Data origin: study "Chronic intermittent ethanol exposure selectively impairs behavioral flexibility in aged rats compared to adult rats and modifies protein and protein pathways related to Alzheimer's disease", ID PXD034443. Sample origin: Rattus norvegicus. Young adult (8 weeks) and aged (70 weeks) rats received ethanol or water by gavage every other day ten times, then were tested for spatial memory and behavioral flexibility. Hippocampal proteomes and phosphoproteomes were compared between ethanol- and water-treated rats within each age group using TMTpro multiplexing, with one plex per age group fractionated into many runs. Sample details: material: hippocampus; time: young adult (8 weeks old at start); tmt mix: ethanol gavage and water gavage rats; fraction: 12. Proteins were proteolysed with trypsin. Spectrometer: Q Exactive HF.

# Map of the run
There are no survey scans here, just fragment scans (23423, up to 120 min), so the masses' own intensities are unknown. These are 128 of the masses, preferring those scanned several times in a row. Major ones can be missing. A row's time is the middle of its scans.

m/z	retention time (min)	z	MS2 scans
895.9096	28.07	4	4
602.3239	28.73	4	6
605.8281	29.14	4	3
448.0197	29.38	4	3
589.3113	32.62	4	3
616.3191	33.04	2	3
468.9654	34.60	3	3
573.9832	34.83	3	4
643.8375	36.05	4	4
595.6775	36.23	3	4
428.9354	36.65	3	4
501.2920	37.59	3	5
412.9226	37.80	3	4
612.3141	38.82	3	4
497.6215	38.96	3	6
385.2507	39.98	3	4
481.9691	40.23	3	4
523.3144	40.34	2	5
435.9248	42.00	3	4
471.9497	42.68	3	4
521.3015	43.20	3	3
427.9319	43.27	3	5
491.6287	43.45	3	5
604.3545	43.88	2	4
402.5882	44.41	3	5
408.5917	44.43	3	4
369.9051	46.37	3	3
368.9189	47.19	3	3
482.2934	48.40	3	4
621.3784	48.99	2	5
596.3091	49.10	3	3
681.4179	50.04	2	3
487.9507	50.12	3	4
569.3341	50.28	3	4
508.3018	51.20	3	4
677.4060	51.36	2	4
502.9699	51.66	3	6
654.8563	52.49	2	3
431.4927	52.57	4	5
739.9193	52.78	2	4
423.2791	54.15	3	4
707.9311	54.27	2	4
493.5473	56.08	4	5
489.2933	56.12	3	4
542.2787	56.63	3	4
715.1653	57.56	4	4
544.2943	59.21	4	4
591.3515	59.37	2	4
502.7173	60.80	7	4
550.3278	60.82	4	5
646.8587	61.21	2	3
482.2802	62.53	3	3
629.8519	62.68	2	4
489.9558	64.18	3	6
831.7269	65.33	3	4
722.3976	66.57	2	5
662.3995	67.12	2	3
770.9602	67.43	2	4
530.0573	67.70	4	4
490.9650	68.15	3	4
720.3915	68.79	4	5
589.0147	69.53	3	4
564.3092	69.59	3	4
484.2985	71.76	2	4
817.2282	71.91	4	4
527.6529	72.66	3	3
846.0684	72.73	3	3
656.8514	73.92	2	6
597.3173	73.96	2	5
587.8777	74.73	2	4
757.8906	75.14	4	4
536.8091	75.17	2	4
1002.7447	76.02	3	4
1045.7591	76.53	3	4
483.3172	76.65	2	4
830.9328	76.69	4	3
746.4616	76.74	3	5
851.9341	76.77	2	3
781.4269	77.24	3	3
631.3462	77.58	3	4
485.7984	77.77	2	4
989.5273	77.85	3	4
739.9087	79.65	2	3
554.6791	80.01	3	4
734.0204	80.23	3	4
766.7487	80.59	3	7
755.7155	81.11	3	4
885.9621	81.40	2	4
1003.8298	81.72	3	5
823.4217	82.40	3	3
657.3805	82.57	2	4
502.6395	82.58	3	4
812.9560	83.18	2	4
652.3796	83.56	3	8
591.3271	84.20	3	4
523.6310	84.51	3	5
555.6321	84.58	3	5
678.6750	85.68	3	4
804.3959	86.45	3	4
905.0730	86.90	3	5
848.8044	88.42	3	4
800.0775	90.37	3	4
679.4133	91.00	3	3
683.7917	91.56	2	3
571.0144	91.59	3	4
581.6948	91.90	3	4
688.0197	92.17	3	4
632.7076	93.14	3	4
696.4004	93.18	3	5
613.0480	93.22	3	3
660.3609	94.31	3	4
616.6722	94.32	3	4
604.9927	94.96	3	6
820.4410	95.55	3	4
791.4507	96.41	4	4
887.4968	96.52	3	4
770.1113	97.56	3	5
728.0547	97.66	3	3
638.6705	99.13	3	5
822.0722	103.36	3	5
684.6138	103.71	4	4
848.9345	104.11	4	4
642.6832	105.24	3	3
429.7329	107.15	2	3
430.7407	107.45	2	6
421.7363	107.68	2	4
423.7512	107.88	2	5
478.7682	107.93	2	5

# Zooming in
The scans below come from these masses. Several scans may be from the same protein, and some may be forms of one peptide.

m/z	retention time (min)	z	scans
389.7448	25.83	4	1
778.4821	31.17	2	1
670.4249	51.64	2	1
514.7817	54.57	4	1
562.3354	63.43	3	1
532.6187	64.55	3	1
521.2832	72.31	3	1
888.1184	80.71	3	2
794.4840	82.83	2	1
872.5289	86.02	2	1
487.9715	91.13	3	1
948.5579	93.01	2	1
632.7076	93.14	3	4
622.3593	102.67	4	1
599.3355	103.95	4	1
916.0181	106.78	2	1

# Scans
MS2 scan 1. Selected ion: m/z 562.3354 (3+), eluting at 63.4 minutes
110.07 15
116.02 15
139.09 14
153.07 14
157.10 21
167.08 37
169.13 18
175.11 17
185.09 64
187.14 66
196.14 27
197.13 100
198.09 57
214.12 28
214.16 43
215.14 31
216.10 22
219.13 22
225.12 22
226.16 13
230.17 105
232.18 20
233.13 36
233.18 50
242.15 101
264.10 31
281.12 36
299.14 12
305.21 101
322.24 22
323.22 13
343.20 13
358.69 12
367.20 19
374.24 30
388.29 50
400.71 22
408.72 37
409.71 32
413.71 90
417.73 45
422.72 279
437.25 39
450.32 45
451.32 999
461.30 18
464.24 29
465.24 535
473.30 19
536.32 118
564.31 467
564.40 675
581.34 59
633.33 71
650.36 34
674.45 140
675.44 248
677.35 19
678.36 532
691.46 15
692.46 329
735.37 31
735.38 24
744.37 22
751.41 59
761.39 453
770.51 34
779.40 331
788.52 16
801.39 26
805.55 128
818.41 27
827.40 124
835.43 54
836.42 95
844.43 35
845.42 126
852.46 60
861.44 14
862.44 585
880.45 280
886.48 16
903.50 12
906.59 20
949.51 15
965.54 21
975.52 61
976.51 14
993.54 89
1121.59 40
Fragment ions: y1 +K(tmtpro) at 451.32 | y1²⁺ at 226.16 | y2 +I at 564.40 | y3 +Q at 692.46 | y4 +L at 805.55 | y5 +T at 906.59 | b1 +(tmtpro)-C(cam) at 465.24 | b2 +V at 564.31 | b3 +N at 678.36 | b4 +T at 779.40 | b5 +T at 880.45 | b6 +L at 993.54 | b7 +Q at 1121.59 | y3-H2O at 674.45 | y3-NH3 at 675.44 | y4-NH3 at 788.52 | b4-H2O at 761.39 | b5-H2O at 862.44 | b6-H2O at 975.52 | b6-NH3 at 976.51 | a1 at 437.25 | a2 at 536.32 | a3 at 650.36 | a4 at 751.41 | a5 at 852.46 | a6 at 965.54 | int(TL-CO) at 187.14 | int(TL-H2O) at 197.13 | int(NT-H2O) at 198.09 | int(VN) at 214.12 | int(LQ-CO) at 214.16 | int(TL) at 215.14 | int(NT) at 216.10 | int(LQ) at 242.15 | int(TLQ) at 343.20 | cleaved tag at 305.21
Candidate: (tmtpro)-C(cam)VNTTLQIK(tmtpro)
Probability: 99%

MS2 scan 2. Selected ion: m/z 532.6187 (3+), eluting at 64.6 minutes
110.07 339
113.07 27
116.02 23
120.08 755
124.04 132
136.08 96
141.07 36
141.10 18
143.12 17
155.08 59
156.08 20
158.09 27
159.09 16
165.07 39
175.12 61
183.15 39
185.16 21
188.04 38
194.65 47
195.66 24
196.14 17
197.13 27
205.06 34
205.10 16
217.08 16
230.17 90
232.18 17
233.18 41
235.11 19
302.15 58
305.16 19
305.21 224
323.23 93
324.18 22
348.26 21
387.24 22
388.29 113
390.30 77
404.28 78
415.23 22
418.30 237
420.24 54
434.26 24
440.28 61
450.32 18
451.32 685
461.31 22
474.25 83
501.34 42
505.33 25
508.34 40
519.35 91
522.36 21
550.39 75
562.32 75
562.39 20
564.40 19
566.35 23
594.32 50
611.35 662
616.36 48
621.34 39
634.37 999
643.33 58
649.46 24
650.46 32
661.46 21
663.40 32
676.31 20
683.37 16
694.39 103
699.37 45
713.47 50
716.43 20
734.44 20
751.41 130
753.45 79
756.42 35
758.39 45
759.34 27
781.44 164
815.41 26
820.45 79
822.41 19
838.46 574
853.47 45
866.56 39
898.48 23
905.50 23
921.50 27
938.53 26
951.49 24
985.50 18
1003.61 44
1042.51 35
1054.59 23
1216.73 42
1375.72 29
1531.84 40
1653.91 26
Fragment ions: y1 +K(tmtpro) at 451.32 | y2 +C(cam) at 611.35 | y3 +M(ox) at 758.39 | y4 +G at 815.41 | b1 +(tmtpro)-I at 418.30 | b2 +T at 519.35 | b3 +D at 634.37 | b4 +F at 781.44 | b5 +G at 838.46 | b6 +M(ox) at 985.50 | y2-NH3 at 594.32 | y3-CH4SO at 694.39 | y4-CH4SO at 751.41 | y5-CH4SO at 898.48 | b2-H2O at 501.34 | b3-H2O at 616.36 | b5-H2O at 820.45 | b6-CH4SO at 921.50 | a1 at 390.30 | a4 at 753.45 | int(GM(ox)) at 205.06 | int(FG) at 205.10 | int(TD) at 217.08 | Imm-F at 120.08 | cleaved tag at 305.21
Candidate: (tmtpro)-ITDFGM(ox)C(cam)K(tmtpro)
Probability: 99%

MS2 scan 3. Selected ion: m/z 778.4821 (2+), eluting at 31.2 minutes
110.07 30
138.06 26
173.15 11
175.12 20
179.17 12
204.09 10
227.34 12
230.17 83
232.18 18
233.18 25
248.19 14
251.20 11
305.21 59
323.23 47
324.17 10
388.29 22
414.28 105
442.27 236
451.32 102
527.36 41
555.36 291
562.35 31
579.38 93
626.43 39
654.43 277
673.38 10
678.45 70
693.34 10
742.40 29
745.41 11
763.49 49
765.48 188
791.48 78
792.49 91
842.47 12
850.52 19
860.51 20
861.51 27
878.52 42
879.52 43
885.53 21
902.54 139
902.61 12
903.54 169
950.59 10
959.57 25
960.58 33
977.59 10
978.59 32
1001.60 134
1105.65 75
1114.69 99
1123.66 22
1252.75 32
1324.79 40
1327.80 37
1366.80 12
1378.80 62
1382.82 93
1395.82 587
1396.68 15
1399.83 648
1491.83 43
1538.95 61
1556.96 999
Fragment ions: y1 +K(tmtpro) at 451.32 | y2 +Q at 579.38 | y3 +V at 678.45 | y4 +S at 765.48 | y5 +H at 902.54 | y6 +V at 1001.60 | y7 +L at 1114.69 | b1 +(tmtpro)-H at 442.27 | b2 +L at 555.36 | b3 +V at 654.43 | b4 +H at 791.48 | b5 +S at 878.52 | b6 +V at 977.59 | b7 +Q at 1105.65 | y2-NH3 at 562.35 | b5-H2O at 860.51 | b6-H2O at 959.57 | a1 at 414.28 | a2 at 527.36 | a3 at 626.43 | a4 at 763.49 | a5 at 850.52 | int(VHS) at 324.17 | Imm-H at 110.07 | cleaved tag at 305.21 | b5 isotope at 879.52
Candidate: (tmtpro)-HLVHSVQK(tmtpro)
Probability: 99%

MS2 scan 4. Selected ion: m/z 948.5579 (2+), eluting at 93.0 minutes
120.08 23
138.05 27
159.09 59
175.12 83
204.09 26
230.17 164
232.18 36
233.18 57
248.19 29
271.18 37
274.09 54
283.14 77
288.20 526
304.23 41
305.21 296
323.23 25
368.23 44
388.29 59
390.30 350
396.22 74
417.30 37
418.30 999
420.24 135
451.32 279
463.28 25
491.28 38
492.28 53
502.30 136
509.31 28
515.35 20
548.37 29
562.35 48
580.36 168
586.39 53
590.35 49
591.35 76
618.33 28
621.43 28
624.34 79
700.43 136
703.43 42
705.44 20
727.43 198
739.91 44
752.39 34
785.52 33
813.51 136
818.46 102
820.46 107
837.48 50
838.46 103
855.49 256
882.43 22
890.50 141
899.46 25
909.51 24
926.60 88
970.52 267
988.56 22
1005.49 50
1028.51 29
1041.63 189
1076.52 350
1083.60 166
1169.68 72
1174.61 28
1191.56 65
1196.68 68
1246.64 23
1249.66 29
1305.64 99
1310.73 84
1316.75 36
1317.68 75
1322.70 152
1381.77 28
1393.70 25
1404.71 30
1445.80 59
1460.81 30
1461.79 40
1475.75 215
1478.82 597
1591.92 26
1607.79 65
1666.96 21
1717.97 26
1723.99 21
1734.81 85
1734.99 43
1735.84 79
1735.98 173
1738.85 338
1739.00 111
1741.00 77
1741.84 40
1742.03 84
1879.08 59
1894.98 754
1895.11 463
Fragment ions: y1 +K(tmtpro) at 451.32 | y2 +E at 580.36 | y3 +F at 727.43 | y4 +Q at 855.49 | y5 +D at 970.52 | y6 +L at 1083.60 | y7 +L at 1196.68 | y8 +N at 1310.73 | y9 +A at 1381.77 | y10 +P at 1478.82 | y10²⁺ at 739.91 | b1 +(tmtpro)-I at 418.30 | b2 +P at 515.35 | b3 +A at 586.39 | b4 +N at 700.43 | b5 +L at 813.51 | b6 +L at 926.60 | b7 +D at 1041.63 | b8 +Q at 1169.68 | b9 +F at 1316.75 | b10 +E at 1445.80 | y2-H2O at 562.35 | y4-H2O at 837.48 | y4-NH3 at 838.46 | y10-H2O at 1460.81 | y10-NH3 at 1461.79 | a1 at 390.30 | a5 at 785.52 | int(PAN) at 283.14 | int(PANL) at 396.22 | int(PANLL) at 509.31 | int(PANLLD) at 624.34 | Imm-F at 120.08 | cleaved tag at 305.21
Candidate: (tmtpro)-IPANLLDQFEK(tmtpro)
Probability: 50%
Alternatives: (tmtpro)-LPANLLDQFEK(tmtpro) (50%)
Leucine and isoleucine cannot be told apart here.

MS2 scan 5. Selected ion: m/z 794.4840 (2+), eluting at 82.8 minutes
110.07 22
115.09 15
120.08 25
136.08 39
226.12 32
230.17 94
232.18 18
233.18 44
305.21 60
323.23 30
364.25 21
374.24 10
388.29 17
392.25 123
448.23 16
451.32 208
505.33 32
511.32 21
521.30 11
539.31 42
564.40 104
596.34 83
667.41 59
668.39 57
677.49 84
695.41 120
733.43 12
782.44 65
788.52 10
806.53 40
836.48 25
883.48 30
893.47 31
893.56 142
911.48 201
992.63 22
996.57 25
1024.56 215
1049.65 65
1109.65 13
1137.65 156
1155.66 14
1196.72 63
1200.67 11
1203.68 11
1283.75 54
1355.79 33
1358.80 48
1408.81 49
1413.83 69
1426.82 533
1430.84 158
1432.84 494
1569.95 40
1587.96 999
Fragment ions: y1 +K(tmtpro) at 451.32 | y2 +L at 564.40 | y3 +L at 677.49 | y4 +E at 806.53 | y5 +S at 893.56 | y6 +V at 992.63 | y7 +G at 1049.65 | y8 +F at 1196.72 | b1 +(tmtpro)-S at 392.25 | b2 +F at 539.31 | b3 +G at 596.34 | b4 +V at 695.41 | b5 +S at 782.44 | b6 +E at 911.48 | b7 +L at 1024.56 | b8 +L at 1137.65 | y4-H2O at 788.52 | b2-H2O at 521.30 | b6-H2O at 893.47 | a1 at 364.25 | a2 at 511.32 | a4 at 667.41 | a6 at 883.48 | a7 at 996.57 | a8 at 1109.65 | precursor at 1587.96 | Imm-F at 120.08 | cleaved tag at 305.21
Candidate: (tmtpro)-SFGVSELLK(tmtpro)
Probability: 99%

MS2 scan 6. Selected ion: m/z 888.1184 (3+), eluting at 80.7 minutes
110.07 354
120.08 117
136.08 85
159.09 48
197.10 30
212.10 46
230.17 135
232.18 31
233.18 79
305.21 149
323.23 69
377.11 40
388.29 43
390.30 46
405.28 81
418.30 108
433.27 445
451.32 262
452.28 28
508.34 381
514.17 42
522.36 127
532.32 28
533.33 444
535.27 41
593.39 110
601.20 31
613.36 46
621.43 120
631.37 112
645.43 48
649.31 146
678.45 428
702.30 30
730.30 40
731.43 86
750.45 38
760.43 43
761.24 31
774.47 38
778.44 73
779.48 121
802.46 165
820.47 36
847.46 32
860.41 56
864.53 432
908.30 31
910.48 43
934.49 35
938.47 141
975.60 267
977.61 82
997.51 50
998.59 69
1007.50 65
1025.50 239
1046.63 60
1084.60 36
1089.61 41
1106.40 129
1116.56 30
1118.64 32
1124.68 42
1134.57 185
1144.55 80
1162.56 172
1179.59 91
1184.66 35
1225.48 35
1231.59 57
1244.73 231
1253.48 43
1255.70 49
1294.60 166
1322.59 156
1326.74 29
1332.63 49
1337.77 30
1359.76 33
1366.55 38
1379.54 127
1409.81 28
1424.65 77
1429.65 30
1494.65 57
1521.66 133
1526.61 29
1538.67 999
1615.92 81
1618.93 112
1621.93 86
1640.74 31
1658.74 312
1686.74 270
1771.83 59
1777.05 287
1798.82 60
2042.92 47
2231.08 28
Fragment ions: y1 +K(tmtpro) at 451.32 | y2 +G at 508.34 | y3 +I at 621.43 | y4 +G at 678.45 | y5 +W at 864.53 | y6 +I at 977.61 | y7 +F at 1124.68 | b1 +(tmtpro)-Q at 433.27 | b3 +PT at 631.37 | b4 +F at 778.44 | b5 +C(cam) at 938.47 | b6 +S at 1025.50 | b7 +H at 1162.56 | b8 +C(cam) at 1322.59 | b10 +TD at 1538.67 | b12 +FI at 1798.82 | b3-H2O at 613.36 | b4-H2O at 760.43 | b6-H2O at 1007.50 | b7-H2O at 1144.55 | a1 at 405.28 | a4 at 750.45 | a5 at 910.48 | a6 at 997.51 | a7 at 1134.57 | a8 at 1294.60 | int(C(cam)TD) at 377.11 | int(HC(cam)TD) at 514.17 | int(PTFC(cam)SH) at 730.30 | Imm-H at 110.07 | Imm-F at 120.08 | Imm-W at 159.09 | cleaved tag at 305.21
Candidate: (tmtpro)-QPTFC(cam)SHC(cam)TDFIWGIGK(tmtpro)
Probability: 99%
Probably co-isolated: (tmtpro)-LDPTAPVWAAK(tmtpro) (2+, m/z 889.03): y2 at 522.36 | b2 at 533.33 | y3 at 593.39 | b4 at 731.43 | y4 at 779.48 | b5 at 802.46 | y6 at 975.60 | b7 at 998.59 | y7 at 1046.63 | b8 at 1184.66 | y9 at 1244.73 | b9 at 1255.70 | b10 at 1326.74 | y10 at 1359.76

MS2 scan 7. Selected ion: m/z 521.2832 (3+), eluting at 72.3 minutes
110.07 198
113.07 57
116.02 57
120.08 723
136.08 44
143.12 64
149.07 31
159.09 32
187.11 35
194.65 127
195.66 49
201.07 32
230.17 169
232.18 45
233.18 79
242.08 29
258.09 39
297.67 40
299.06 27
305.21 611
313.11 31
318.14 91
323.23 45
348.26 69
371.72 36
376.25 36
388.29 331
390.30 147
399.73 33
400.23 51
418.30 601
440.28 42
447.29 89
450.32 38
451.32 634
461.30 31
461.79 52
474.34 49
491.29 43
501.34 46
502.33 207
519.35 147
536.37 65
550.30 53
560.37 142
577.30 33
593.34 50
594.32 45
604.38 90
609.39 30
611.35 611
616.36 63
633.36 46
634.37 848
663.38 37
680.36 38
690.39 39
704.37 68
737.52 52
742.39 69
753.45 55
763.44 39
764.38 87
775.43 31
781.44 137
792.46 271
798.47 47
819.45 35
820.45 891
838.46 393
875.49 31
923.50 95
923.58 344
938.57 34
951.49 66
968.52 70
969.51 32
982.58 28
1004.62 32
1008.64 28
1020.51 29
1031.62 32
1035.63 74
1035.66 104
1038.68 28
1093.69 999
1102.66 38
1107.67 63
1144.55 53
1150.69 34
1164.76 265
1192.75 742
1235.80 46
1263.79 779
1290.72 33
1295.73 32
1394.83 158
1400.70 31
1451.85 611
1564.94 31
Fragment ions: none
Candidate: unidentified

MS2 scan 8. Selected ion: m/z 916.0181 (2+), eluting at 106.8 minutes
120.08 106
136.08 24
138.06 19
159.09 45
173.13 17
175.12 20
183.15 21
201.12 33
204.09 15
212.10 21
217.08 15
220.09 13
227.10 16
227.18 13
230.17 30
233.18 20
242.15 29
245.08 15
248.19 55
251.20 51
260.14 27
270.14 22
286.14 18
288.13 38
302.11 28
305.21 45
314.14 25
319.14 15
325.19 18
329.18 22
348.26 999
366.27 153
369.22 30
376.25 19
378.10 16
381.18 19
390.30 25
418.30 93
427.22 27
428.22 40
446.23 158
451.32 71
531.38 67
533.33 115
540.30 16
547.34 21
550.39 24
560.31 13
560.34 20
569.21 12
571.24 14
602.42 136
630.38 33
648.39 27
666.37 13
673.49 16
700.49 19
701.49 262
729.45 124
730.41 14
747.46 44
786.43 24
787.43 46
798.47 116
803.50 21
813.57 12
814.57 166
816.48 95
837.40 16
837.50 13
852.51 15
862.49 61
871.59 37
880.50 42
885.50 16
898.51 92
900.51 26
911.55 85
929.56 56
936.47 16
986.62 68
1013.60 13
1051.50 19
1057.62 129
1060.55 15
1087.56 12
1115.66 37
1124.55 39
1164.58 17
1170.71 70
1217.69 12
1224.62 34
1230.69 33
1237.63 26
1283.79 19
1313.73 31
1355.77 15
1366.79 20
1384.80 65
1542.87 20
Fragment ions: y2 +WN at 319.14 | b1 +(tmtpro)-L at 418.30 | b2 +D at 533.33 | b3 +P at 630.38 | b4 +V at 729.45 | b5 +S at 816.48 | b6 +L at 929.56 | b7 +Q at 1057.62 | b8 +I at 1170.71 | b9 +L at 1283.79 | y2-NH3 at 302.11 | b5-H2O at 798.47 | b6-H2O at 911.55 | a1 at 390.30 | int(SLQ) at 329.18 | Imm-W at 159.09 | cleaved tag at 305.21
Candidate: (tmtpro)-LDPVSLQILQTWN
Probability: 99%

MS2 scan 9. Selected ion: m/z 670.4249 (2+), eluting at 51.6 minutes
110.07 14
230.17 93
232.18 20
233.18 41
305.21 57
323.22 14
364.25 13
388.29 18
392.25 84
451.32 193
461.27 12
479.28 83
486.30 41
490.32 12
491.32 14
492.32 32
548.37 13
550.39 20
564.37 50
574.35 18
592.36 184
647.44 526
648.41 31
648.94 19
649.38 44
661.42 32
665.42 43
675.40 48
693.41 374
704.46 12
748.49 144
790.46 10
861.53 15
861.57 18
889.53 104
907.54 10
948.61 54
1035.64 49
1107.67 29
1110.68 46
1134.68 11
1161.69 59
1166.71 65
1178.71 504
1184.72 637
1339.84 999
Fragment ions: y1 +K(tmtpro) at 451.32 | y2 +V at 550.39 | y3 +P at 647.44 | y4 +T at 748.49 | y5 +L at 861.57 | y6 +S at 948.61 | b1 +(tmtpro)-S at 392.25 | b2 +S at 479.28 | b3 +L at 592.36 | b4 +T at 693.41 | b5 +P at 790.46 | b6 +V at 889.53 | b2-H2O at 461.27 | b3-H2O at 574.35 | b4-H2O at 675.40 | a1 at 364.25 | a3 at 564.37 | a4 at 665.42 | a6 at 861.53 | precursor-H2O²⁺ at 661.42 | precursor at 1339.84 | cleaved tag at 305.21
Candidate: (tmtpro)-SSLTPVK(tmtpro)
Probability: 99%

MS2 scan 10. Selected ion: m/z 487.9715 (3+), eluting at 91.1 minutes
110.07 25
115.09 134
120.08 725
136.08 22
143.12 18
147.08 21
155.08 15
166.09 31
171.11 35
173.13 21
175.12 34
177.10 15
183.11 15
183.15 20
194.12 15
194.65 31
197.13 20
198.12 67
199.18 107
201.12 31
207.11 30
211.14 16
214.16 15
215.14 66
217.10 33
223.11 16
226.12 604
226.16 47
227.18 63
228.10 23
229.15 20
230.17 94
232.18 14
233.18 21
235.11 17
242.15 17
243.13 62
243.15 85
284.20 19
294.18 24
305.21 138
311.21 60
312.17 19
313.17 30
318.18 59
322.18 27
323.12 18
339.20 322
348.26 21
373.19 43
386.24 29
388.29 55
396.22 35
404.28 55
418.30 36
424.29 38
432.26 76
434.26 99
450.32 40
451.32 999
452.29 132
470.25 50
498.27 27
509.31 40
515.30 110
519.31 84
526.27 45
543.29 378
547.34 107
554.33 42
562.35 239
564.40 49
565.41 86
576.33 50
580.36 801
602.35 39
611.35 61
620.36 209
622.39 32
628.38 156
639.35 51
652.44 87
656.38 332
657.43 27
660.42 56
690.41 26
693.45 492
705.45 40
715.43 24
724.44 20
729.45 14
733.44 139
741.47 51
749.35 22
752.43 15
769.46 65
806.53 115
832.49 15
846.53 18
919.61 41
Fragment ions: y1 +K(tmtpro) at 451.32 | y1²⁺ at 226.16 | y2 +E at 580.36 | y3 +L at 693.45 | y4 +L at 806.53 | y5 +I at 919.61 | b2 +LG at 171.11 | b3 +F at 318.18 | b5 +PQ at 543.29 | b6 +I at 656.38 | b7 +L at 769.46 | y2-H2O at 562.35 | b5-NH3 at 526.27 | b6-NH3 at 639.35 | b7-NH3 at 752.43 | a2 at 143.12 | a5 at 515.30 | a6 at 628.38 | a7 at 741.47 | int(PQ-CO) at 198.12 | int(IL-CO) at 199.18 | int(QI-CO) at 214.16 | int(LE-CO) at 215.14 | int(PQ) at 226.12 | int(IL) at 227.18 | int(QI) at 242.15 | int(LE) at 243.13 | int(PQI) at 339.20 | int(FPQ) at 373.19 | int(PQIL) at 452.29 | Imm-F at 120.08 | cleaved tag at 305.21
Candidate: LGFPQILLEK(tmtpro)
Probability: 99%

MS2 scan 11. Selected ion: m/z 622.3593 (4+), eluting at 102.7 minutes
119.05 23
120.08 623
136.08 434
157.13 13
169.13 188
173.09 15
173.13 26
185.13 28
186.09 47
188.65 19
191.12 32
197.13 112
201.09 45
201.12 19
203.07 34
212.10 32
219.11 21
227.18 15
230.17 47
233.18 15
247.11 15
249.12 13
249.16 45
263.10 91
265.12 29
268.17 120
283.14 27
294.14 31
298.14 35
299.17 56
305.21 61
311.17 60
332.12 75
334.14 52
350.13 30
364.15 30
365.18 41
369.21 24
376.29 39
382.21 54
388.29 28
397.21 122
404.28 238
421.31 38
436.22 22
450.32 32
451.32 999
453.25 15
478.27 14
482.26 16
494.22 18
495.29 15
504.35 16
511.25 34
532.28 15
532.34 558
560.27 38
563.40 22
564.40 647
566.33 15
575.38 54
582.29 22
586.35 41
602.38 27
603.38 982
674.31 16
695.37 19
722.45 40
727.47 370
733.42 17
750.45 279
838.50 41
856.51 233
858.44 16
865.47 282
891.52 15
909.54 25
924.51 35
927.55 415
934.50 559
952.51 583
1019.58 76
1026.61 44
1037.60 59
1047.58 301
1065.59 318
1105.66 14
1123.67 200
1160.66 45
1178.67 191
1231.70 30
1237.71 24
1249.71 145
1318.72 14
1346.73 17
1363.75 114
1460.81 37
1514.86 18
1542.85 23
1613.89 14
Fragment ions: y1 +K(tmtpro) at 451.32 | y2 +L at 564.40 | y3 +Y at 727.47 | y4 +E at 856.51 | y5 +A at 927.55 | y6 +V at 1026.61 | y7 +P at 1123.67 | y8 +N at 1237.71 | b1 +(tmtpro)-V at 404.28 | b2 +Q at 532.34 | b3 +A at 603.38 | b4 +F at 750.45 | b5 +D at 865.47 | b6 +S at 952.51 | b7 +L at 1065.59 | b8 +L at 1178.67 | b9 +A at 1249.71 | b10 +N at 1363.75 | b11 +P at 1460.81 | y4-H2O at 838.50 | y5-H2O at 909.54 | y7-H2O at 1105.66 | b3-NH3 at 586.35 | b4-NH3 at 733.42 | b6-H2O at 934.50 | b7-H2O at 1047.58 | b8-H2O at 1160.66 | b9-H2O at 1231.70 | b10-NH3 at 1346.73 | b12-NH3 at 1542.85 | b13-NH3 at 1613.89 | a1 at 376.29 | a2 at 504.35 | a3 at 575.38 | a4 at 722.45 | a6 at 924.51 | a7 at 1037.60 | int(LA-CO) at 157.13 | int(PV-CO) at 169.13 | int(AE-CO) at 173.09 | int(SL-CO) at 173.13 | int(LA) at 185.13 | int(AN) at 186.09 | int(AF-CO) at 191.12 | int(PV) at 197.13 | int(AE) at 201.09 | int(SL) at 201.12 | int(DS) at 203.07 | int(NP) at 212.10 | int(AF) at 219.11 | int(LL) at 227.18 | int(FD) at 263.10 | int(PVA) at 268.17 | int(ANP) at 283.14 | int(LAN) at 299.17 | int(NPV) at 311.17 | int(FDS-H2O) at 332.12 | int(AFD) at 334.14 | int(FDS) at 350.13 | int(AEY) at 364.15 | int(ANPV) at 382.21 | int(PVAE) at 397.21 | int(PVAEY) at 560.27 | Imm-F at 120.08 | Imm-Y at 136.08 | cleaved tag at 305.21
Candidate: (tmtpro)-VQAFDSLLANPVAEYLK(tmtpro)
Probability: 99%

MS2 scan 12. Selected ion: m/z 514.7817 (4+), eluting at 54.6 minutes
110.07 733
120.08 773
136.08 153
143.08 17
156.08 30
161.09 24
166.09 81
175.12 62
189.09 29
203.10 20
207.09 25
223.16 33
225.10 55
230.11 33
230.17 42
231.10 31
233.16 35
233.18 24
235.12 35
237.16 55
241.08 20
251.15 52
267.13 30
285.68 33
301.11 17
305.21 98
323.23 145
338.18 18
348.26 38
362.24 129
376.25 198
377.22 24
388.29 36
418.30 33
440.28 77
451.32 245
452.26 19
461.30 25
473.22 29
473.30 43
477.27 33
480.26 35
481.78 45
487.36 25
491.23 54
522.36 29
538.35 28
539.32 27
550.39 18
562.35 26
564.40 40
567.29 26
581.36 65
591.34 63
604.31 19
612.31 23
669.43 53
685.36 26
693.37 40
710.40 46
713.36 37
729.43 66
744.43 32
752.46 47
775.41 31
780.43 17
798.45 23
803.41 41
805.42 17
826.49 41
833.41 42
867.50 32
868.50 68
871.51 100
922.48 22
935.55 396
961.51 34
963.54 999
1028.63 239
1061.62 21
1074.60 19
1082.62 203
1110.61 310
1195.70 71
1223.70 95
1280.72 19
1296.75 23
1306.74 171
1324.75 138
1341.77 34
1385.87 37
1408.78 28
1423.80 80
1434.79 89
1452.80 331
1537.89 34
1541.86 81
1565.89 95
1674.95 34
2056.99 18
Fragment ions: y1 +F at 166.09 | y2 +T at 267.13 | y4 +HS at 491.23 | y5 +L at 604.31 | y7 +TQ at 833.41 | b1 +(tmtpro)-G at 362.24 | b5 at 729.43 | b6 +P at 826.49 | b7 +H at 963.54 | b8 +F at 1110.61 | b9 +L at 1223.70 | b10 +T at 1324.75 | b11 +Q at 1452.80 | b12 +L at 1565.89 | y4-H2O at 473.22 | b10-H2O at 1306.74 | b11-H2O at 1434.79 | a7 at 935.55 | a8 at 1082.62 | a9 at 1195.70 | a10 at 1296.75 | a12 at 1537.89 | int(ST-CO) at 161.09 | int(ST) at 189.09 | int(HS-H2O) at 207.09 | int(LH-CO) at 223.16 | int(HS) at 225.10 | int(TQ) at 230.11 | int(PH) at 235.12 | int(LH) at 251.15 | int(LHS) at 338.18 | int(TQLH) at 480.26 | Imm-H at 110.07 | Imm-F at 120.08 | cleaved tag at 305.21
Candidate: (tmtpro)-GPGGRPHFLTQLHSTF
Probability: 99%

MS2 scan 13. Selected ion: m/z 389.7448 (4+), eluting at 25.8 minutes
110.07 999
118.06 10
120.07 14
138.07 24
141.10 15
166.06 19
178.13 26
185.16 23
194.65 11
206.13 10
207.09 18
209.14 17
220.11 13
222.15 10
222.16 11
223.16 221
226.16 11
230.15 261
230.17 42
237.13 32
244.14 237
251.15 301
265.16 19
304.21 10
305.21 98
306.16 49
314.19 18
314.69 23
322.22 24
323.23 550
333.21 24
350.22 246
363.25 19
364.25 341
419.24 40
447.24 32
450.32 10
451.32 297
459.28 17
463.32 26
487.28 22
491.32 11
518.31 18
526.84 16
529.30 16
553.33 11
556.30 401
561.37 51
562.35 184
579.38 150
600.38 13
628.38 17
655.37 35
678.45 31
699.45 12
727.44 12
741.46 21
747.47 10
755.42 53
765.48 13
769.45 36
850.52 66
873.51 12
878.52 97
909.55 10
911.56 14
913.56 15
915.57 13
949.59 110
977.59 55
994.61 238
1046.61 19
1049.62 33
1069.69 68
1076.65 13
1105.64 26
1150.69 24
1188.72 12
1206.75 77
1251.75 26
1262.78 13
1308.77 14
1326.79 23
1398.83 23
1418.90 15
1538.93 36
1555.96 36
The same neutral mass as scan 3, at another charge, but 5 min earlier. Shared peaks include that scan's b5, b6, b7, y1, y2, y3 and y4.
Fragment ions: y1 +K(tmtpro) at 451.32 | y1²⁺ at 226.16 | y2 +Q at 579.38 | y3 +V at 678.45 | y4 +S at 765.48 | b5 at 878.52 | b6 +V at 977.59 | b7 +Q at 1105.64 | b7²⁺ at 553.33 | y2-H2O at 561.37 | y2-NH3 at 562.35 | y4-H2O at 747.47 | a5 at 850.52 | a6 at 949.59 | precursor at 1555.96 | int(LVH) at 350.22 | Imm-H at 110.07 | cleaved tag at 305.21
Candidate: (tmtpro)-HLVHSVQK(tmtpro)
Probability: 95%

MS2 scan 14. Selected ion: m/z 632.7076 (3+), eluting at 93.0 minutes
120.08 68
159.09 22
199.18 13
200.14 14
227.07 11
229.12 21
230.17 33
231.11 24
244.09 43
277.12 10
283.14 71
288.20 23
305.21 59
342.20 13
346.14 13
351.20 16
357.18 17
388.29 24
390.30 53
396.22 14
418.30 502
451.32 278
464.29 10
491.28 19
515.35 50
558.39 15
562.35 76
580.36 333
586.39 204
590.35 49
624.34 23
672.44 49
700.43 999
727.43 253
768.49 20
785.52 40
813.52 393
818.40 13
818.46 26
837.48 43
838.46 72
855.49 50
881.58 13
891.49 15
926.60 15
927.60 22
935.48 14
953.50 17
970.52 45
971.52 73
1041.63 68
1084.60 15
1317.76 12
Fragment ions: y1 +K(tmtpro) at 451.32 | y2 +E at 580.36 | y3 +F at 727.43 | y4 +Q at 855.49 | y5 +D at 970.52 | b1 +(tmtpro)-I at 418.30 | b2 +P at 515.35 | b3 +A at 586.39 | b4 +N at 700.43 | b5 +L at 813.52 | b6 +L at 926.60 | b7 +D at 1041.63 | y2-H2O at 562.35 | y4-H2O at 837.48 | y4-NH3 at 838.46 | y5-NH3 at 953.50 | a1 at 390.30 | a3 at 558.39 | a4 at 672.44 | a5 at 785.52 | int(LD) at 229.12 | int(DQ) at 244.09 | int(FE) at 277.12 | int(PAN) at 283.14 | int(LLD) at 342.20 | int(LDQ) at 357.18 | int(PANL) at 396.22 | int(PANLLD) at 624.34 | Imm-F at 120.08 | cleaved tag at 305.21
Candidate: (tmtpro)-IPANLLDQFEK(tmtpro)
Probability: 50%
Alternatives: (tmtpro)-LPANLLDQFEK(tmtpro) (50%)
Leucine and isoleucine cannot be told apart here.

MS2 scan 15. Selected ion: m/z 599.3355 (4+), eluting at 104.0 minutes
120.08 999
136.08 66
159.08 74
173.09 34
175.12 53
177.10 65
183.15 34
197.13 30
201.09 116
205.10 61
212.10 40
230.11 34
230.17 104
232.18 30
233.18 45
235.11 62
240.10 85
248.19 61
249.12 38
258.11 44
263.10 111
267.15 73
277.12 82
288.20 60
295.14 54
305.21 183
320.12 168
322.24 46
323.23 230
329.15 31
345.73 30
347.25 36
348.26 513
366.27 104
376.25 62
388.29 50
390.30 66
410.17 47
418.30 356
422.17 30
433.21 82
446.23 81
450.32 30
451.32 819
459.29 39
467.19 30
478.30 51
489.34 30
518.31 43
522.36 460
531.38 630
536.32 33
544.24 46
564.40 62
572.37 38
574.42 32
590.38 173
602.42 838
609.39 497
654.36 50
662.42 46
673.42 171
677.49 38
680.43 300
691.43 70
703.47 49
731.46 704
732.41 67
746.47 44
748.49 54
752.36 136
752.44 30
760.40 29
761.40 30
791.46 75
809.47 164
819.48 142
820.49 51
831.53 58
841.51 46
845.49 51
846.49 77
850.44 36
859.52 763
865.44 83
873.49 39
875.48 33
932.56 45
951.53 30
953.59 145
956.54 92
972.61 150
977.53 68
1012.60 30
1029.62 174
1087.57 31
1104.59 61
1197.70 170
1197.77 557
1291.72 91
Fragment ions: y1 +K(tmtpro) at 451.32 | y2 +A at 522.36 | y3 +S at 609.39 | y4 +A at 680.43 | y5 +E at 809.47 | y6 +F at 956.54 | b1 +(tmtpro)-L at 418.30 | b2 +L at 531.38 | b3 +A at 602.42 | b4 +E at 731.46 | b5 +Q at 859.52 | b6 +L at 972.61 | b7 +G at 1029.62 | b9 +FD at 1291.72 | y4-H2O at 662.42 | y5-H2O at 791.46 | b5-H2O at 841.51 | b7-NH3 at 1012.60 | a1 at 390.30 | a3 at 574.42 | a4 at 703.47 | a5 at 831.53 | int(AS) at 159.08 | int(AE-CO) at 173.09 | int(GF-CO) at 177.10 | int(AE) at 201.09 | int(GF) at 205.10 | int(ASA-H2O) at 212.10 | int(ASA) at 230.11 | int(FD-CO) at 235.11 | int(EQ-H2O) at 240.10 | int(FE-CO) at 249.12 | int(EQ) at 258.11 | int(FD) at 263.10 | int(FF-CO) at 267.15 | int(FE) at 277.12 | int(FF) at 295.14 | int(GFD) at 320.12 | int(AEQ) at 329.15 | int(FDF) at 410.17 | int(LGFD) at 433.21 | int(GFDF) at 467.19 | Imm-F at 120.08 | cleaved tag at 305.21
Candidate: (tmtpro)-LLAEQLGFDFFEASAK(tmtpro)
Probability: 99%

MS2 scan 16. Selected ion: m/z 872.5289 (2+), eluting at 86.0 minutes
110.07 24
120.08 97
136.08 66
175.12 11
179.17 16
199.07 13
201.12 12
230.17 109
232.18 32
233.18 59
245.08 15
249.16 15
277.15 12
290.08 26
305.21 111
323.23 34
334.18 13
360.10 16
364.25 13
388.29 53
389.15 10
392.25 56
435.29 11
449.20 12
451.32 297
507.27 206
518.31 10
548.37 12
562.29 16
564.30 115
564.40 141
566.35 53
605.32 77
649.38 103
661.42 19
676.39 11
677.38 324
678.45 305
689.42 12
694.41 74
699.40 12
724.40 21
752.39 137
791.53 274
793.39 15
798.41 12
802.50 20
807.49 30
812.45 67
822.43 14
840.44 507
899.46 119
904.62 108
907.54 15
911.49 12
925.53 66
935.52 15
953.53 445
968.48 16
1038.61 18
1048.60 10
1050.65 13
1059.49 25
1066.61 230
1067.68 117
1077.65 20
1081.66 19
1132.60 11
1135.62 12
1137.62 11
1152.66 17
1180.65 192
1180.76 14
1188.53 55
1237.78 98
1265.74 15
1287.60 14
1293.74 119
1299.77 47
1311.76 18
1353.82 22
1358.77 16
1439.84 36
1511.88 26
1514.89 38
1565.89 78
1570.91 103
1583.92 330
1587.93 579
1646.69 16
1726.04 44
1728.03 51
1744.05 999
Fragment ions: y1 +K(tmtpro) at 451.32 | y2 +L at 564.40 | y3 +N at 678.45 | y4 +I at 791.53 | y5 +I at 904.62 | y6 +Y at 1067.68 | y7 +I at 1180.76 | y8 +G at 1237.78 | b1 +(tmtpro)-S at 392.25 | b2 +D at 507.27 | b3 +G at 564.30 | b4 +I at 677.38 | b5 +Y at 840.44 | b6 +I at 953.53 | b7 +I at 1066.61 | b8 +N at 1180.65 | b9 +L at 1293.74 | y3-NH3 at 661.42 | y6-NH3 at 1050.65 | b5-H2O at 822.43 | b6-H2O at 935.52 | b7-H2O at 1048.60 | a1 at 364.25 | a4 at 649.38 | a5 at 812.45 | a6 at 925.53 | a7 at 1038.61 | a8 at 1152.66 | a9 at 1265.74 | precursor at 1744.05 | int(IY-CO) at 249.16 | int(IY) at 277.15 | int(GIY) at 334.18 | int(DGIY) at 449.20 | Imm-Y at 136.08 | cleaved tag at 305.21
Candidate: (tmtpro)-SDGIYIINLK(tmtpro)
Probability: 99%
Probably co-isolated: (tmtpro)-GNEFFC(cam)EVDEDYIQDK(tmtpro) (3+, m/z 872.75): y2 at 566.35 | b3 at 605.32 | y3 at 694.41 | b4 at 752.39 | y4 at 807.49 | b5 at 899.46 | b6 at 1059.49 | b7 at 1188.53 | b8 at 1287.60 | b11 at 1646.69

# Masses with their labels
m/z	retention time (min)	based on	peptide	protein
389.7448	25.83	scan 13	(tmtpro)-HLVHSVQK(tmtpro)	Dlgap2 (or a close relative)
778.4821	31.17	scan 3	(tmtpro)-HLVHSVQK(tmtpro)	Dlgap2 (or a close relative)
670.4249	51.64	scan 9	(tmtpro)-SSLTPVK(tmtpro)	Arhgap39
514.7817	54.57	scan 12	(tmtpro)-GPGGRPHFLTQLHSTF	Prkcg
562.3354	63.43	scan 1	(tmtpro)-C(cam)VNTTLQIK(tmtpro)	Cap1
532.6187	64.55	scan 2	(tmtpro)-ITDFGM(ox)C(cam)K(tmtpro)	Prkcg
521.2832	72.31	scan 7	unlabelled	-
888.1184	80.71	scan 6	(tmtpro)-QPTFC(cam)SHC(cam)TDFIWGIGK(tmtpro)	Prkcg
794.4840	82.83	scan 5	(tmtpro)-SFGVSELLK(tmtpro)	Prkcg
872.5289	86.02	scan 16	(tmtpro)-SDGIYIINLK(tmtpro)	Rpsa
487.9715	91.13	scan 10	LGFPQILLEK(tmtpro)	Arhgap39
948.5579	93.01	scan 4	(tmtpro)-IPANLLDQFEK(tmtpro) (I or L uncertain)	Dlgap2 (or a close relative)
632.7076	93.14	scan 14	(tmtpro)-IPANLLDQFEK(tmtpro) (I or L uncertain)	Dlgap2 (or a close relative)
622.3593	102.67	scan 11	(tmtpro)-VQAFDSLLANPVAEYLK(tmtpro)	Cap1
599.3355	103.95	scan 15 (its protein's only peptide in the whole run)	(tmtpro)-LLAEQLGFDFFEASAK(tmtpro)	Rab3b (rests on one peptide)
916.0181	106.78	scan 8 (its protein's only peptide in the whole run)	(tmtpro)-LDPVSLQILQTWN	Olfm1 (rests on one peptide)

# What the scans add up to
- Scans 1 and 11: 2 peptides of Adenylyl cyclase-associated protein 1 (Cap1, Q08163). These scans cover residues 43-59 and 355-363 of its 474 residues.
- Scans 2, 5, 6 and 12: 4 peptides of Protein kinase C gamma type (Prkcg, P63319). These scans cover residues 45-61, 260-268, 409-424 and 496-503 of its 697 residues.
- Scans 3, 4, 13 and 14: 2 peptides of Disks large-associated protein 2 (Dlgap2, P97837). These scans cover residues 191-201 and 234-241 of its 1059 residues. Each could also come from a close relative.
- Scans 9 and 10: 2 peptides of Rho GTPase-activating protein 39 (Arhgap39, A6HSD4). These scans cover residues 529-535 and 620-629 of its 1203 residues.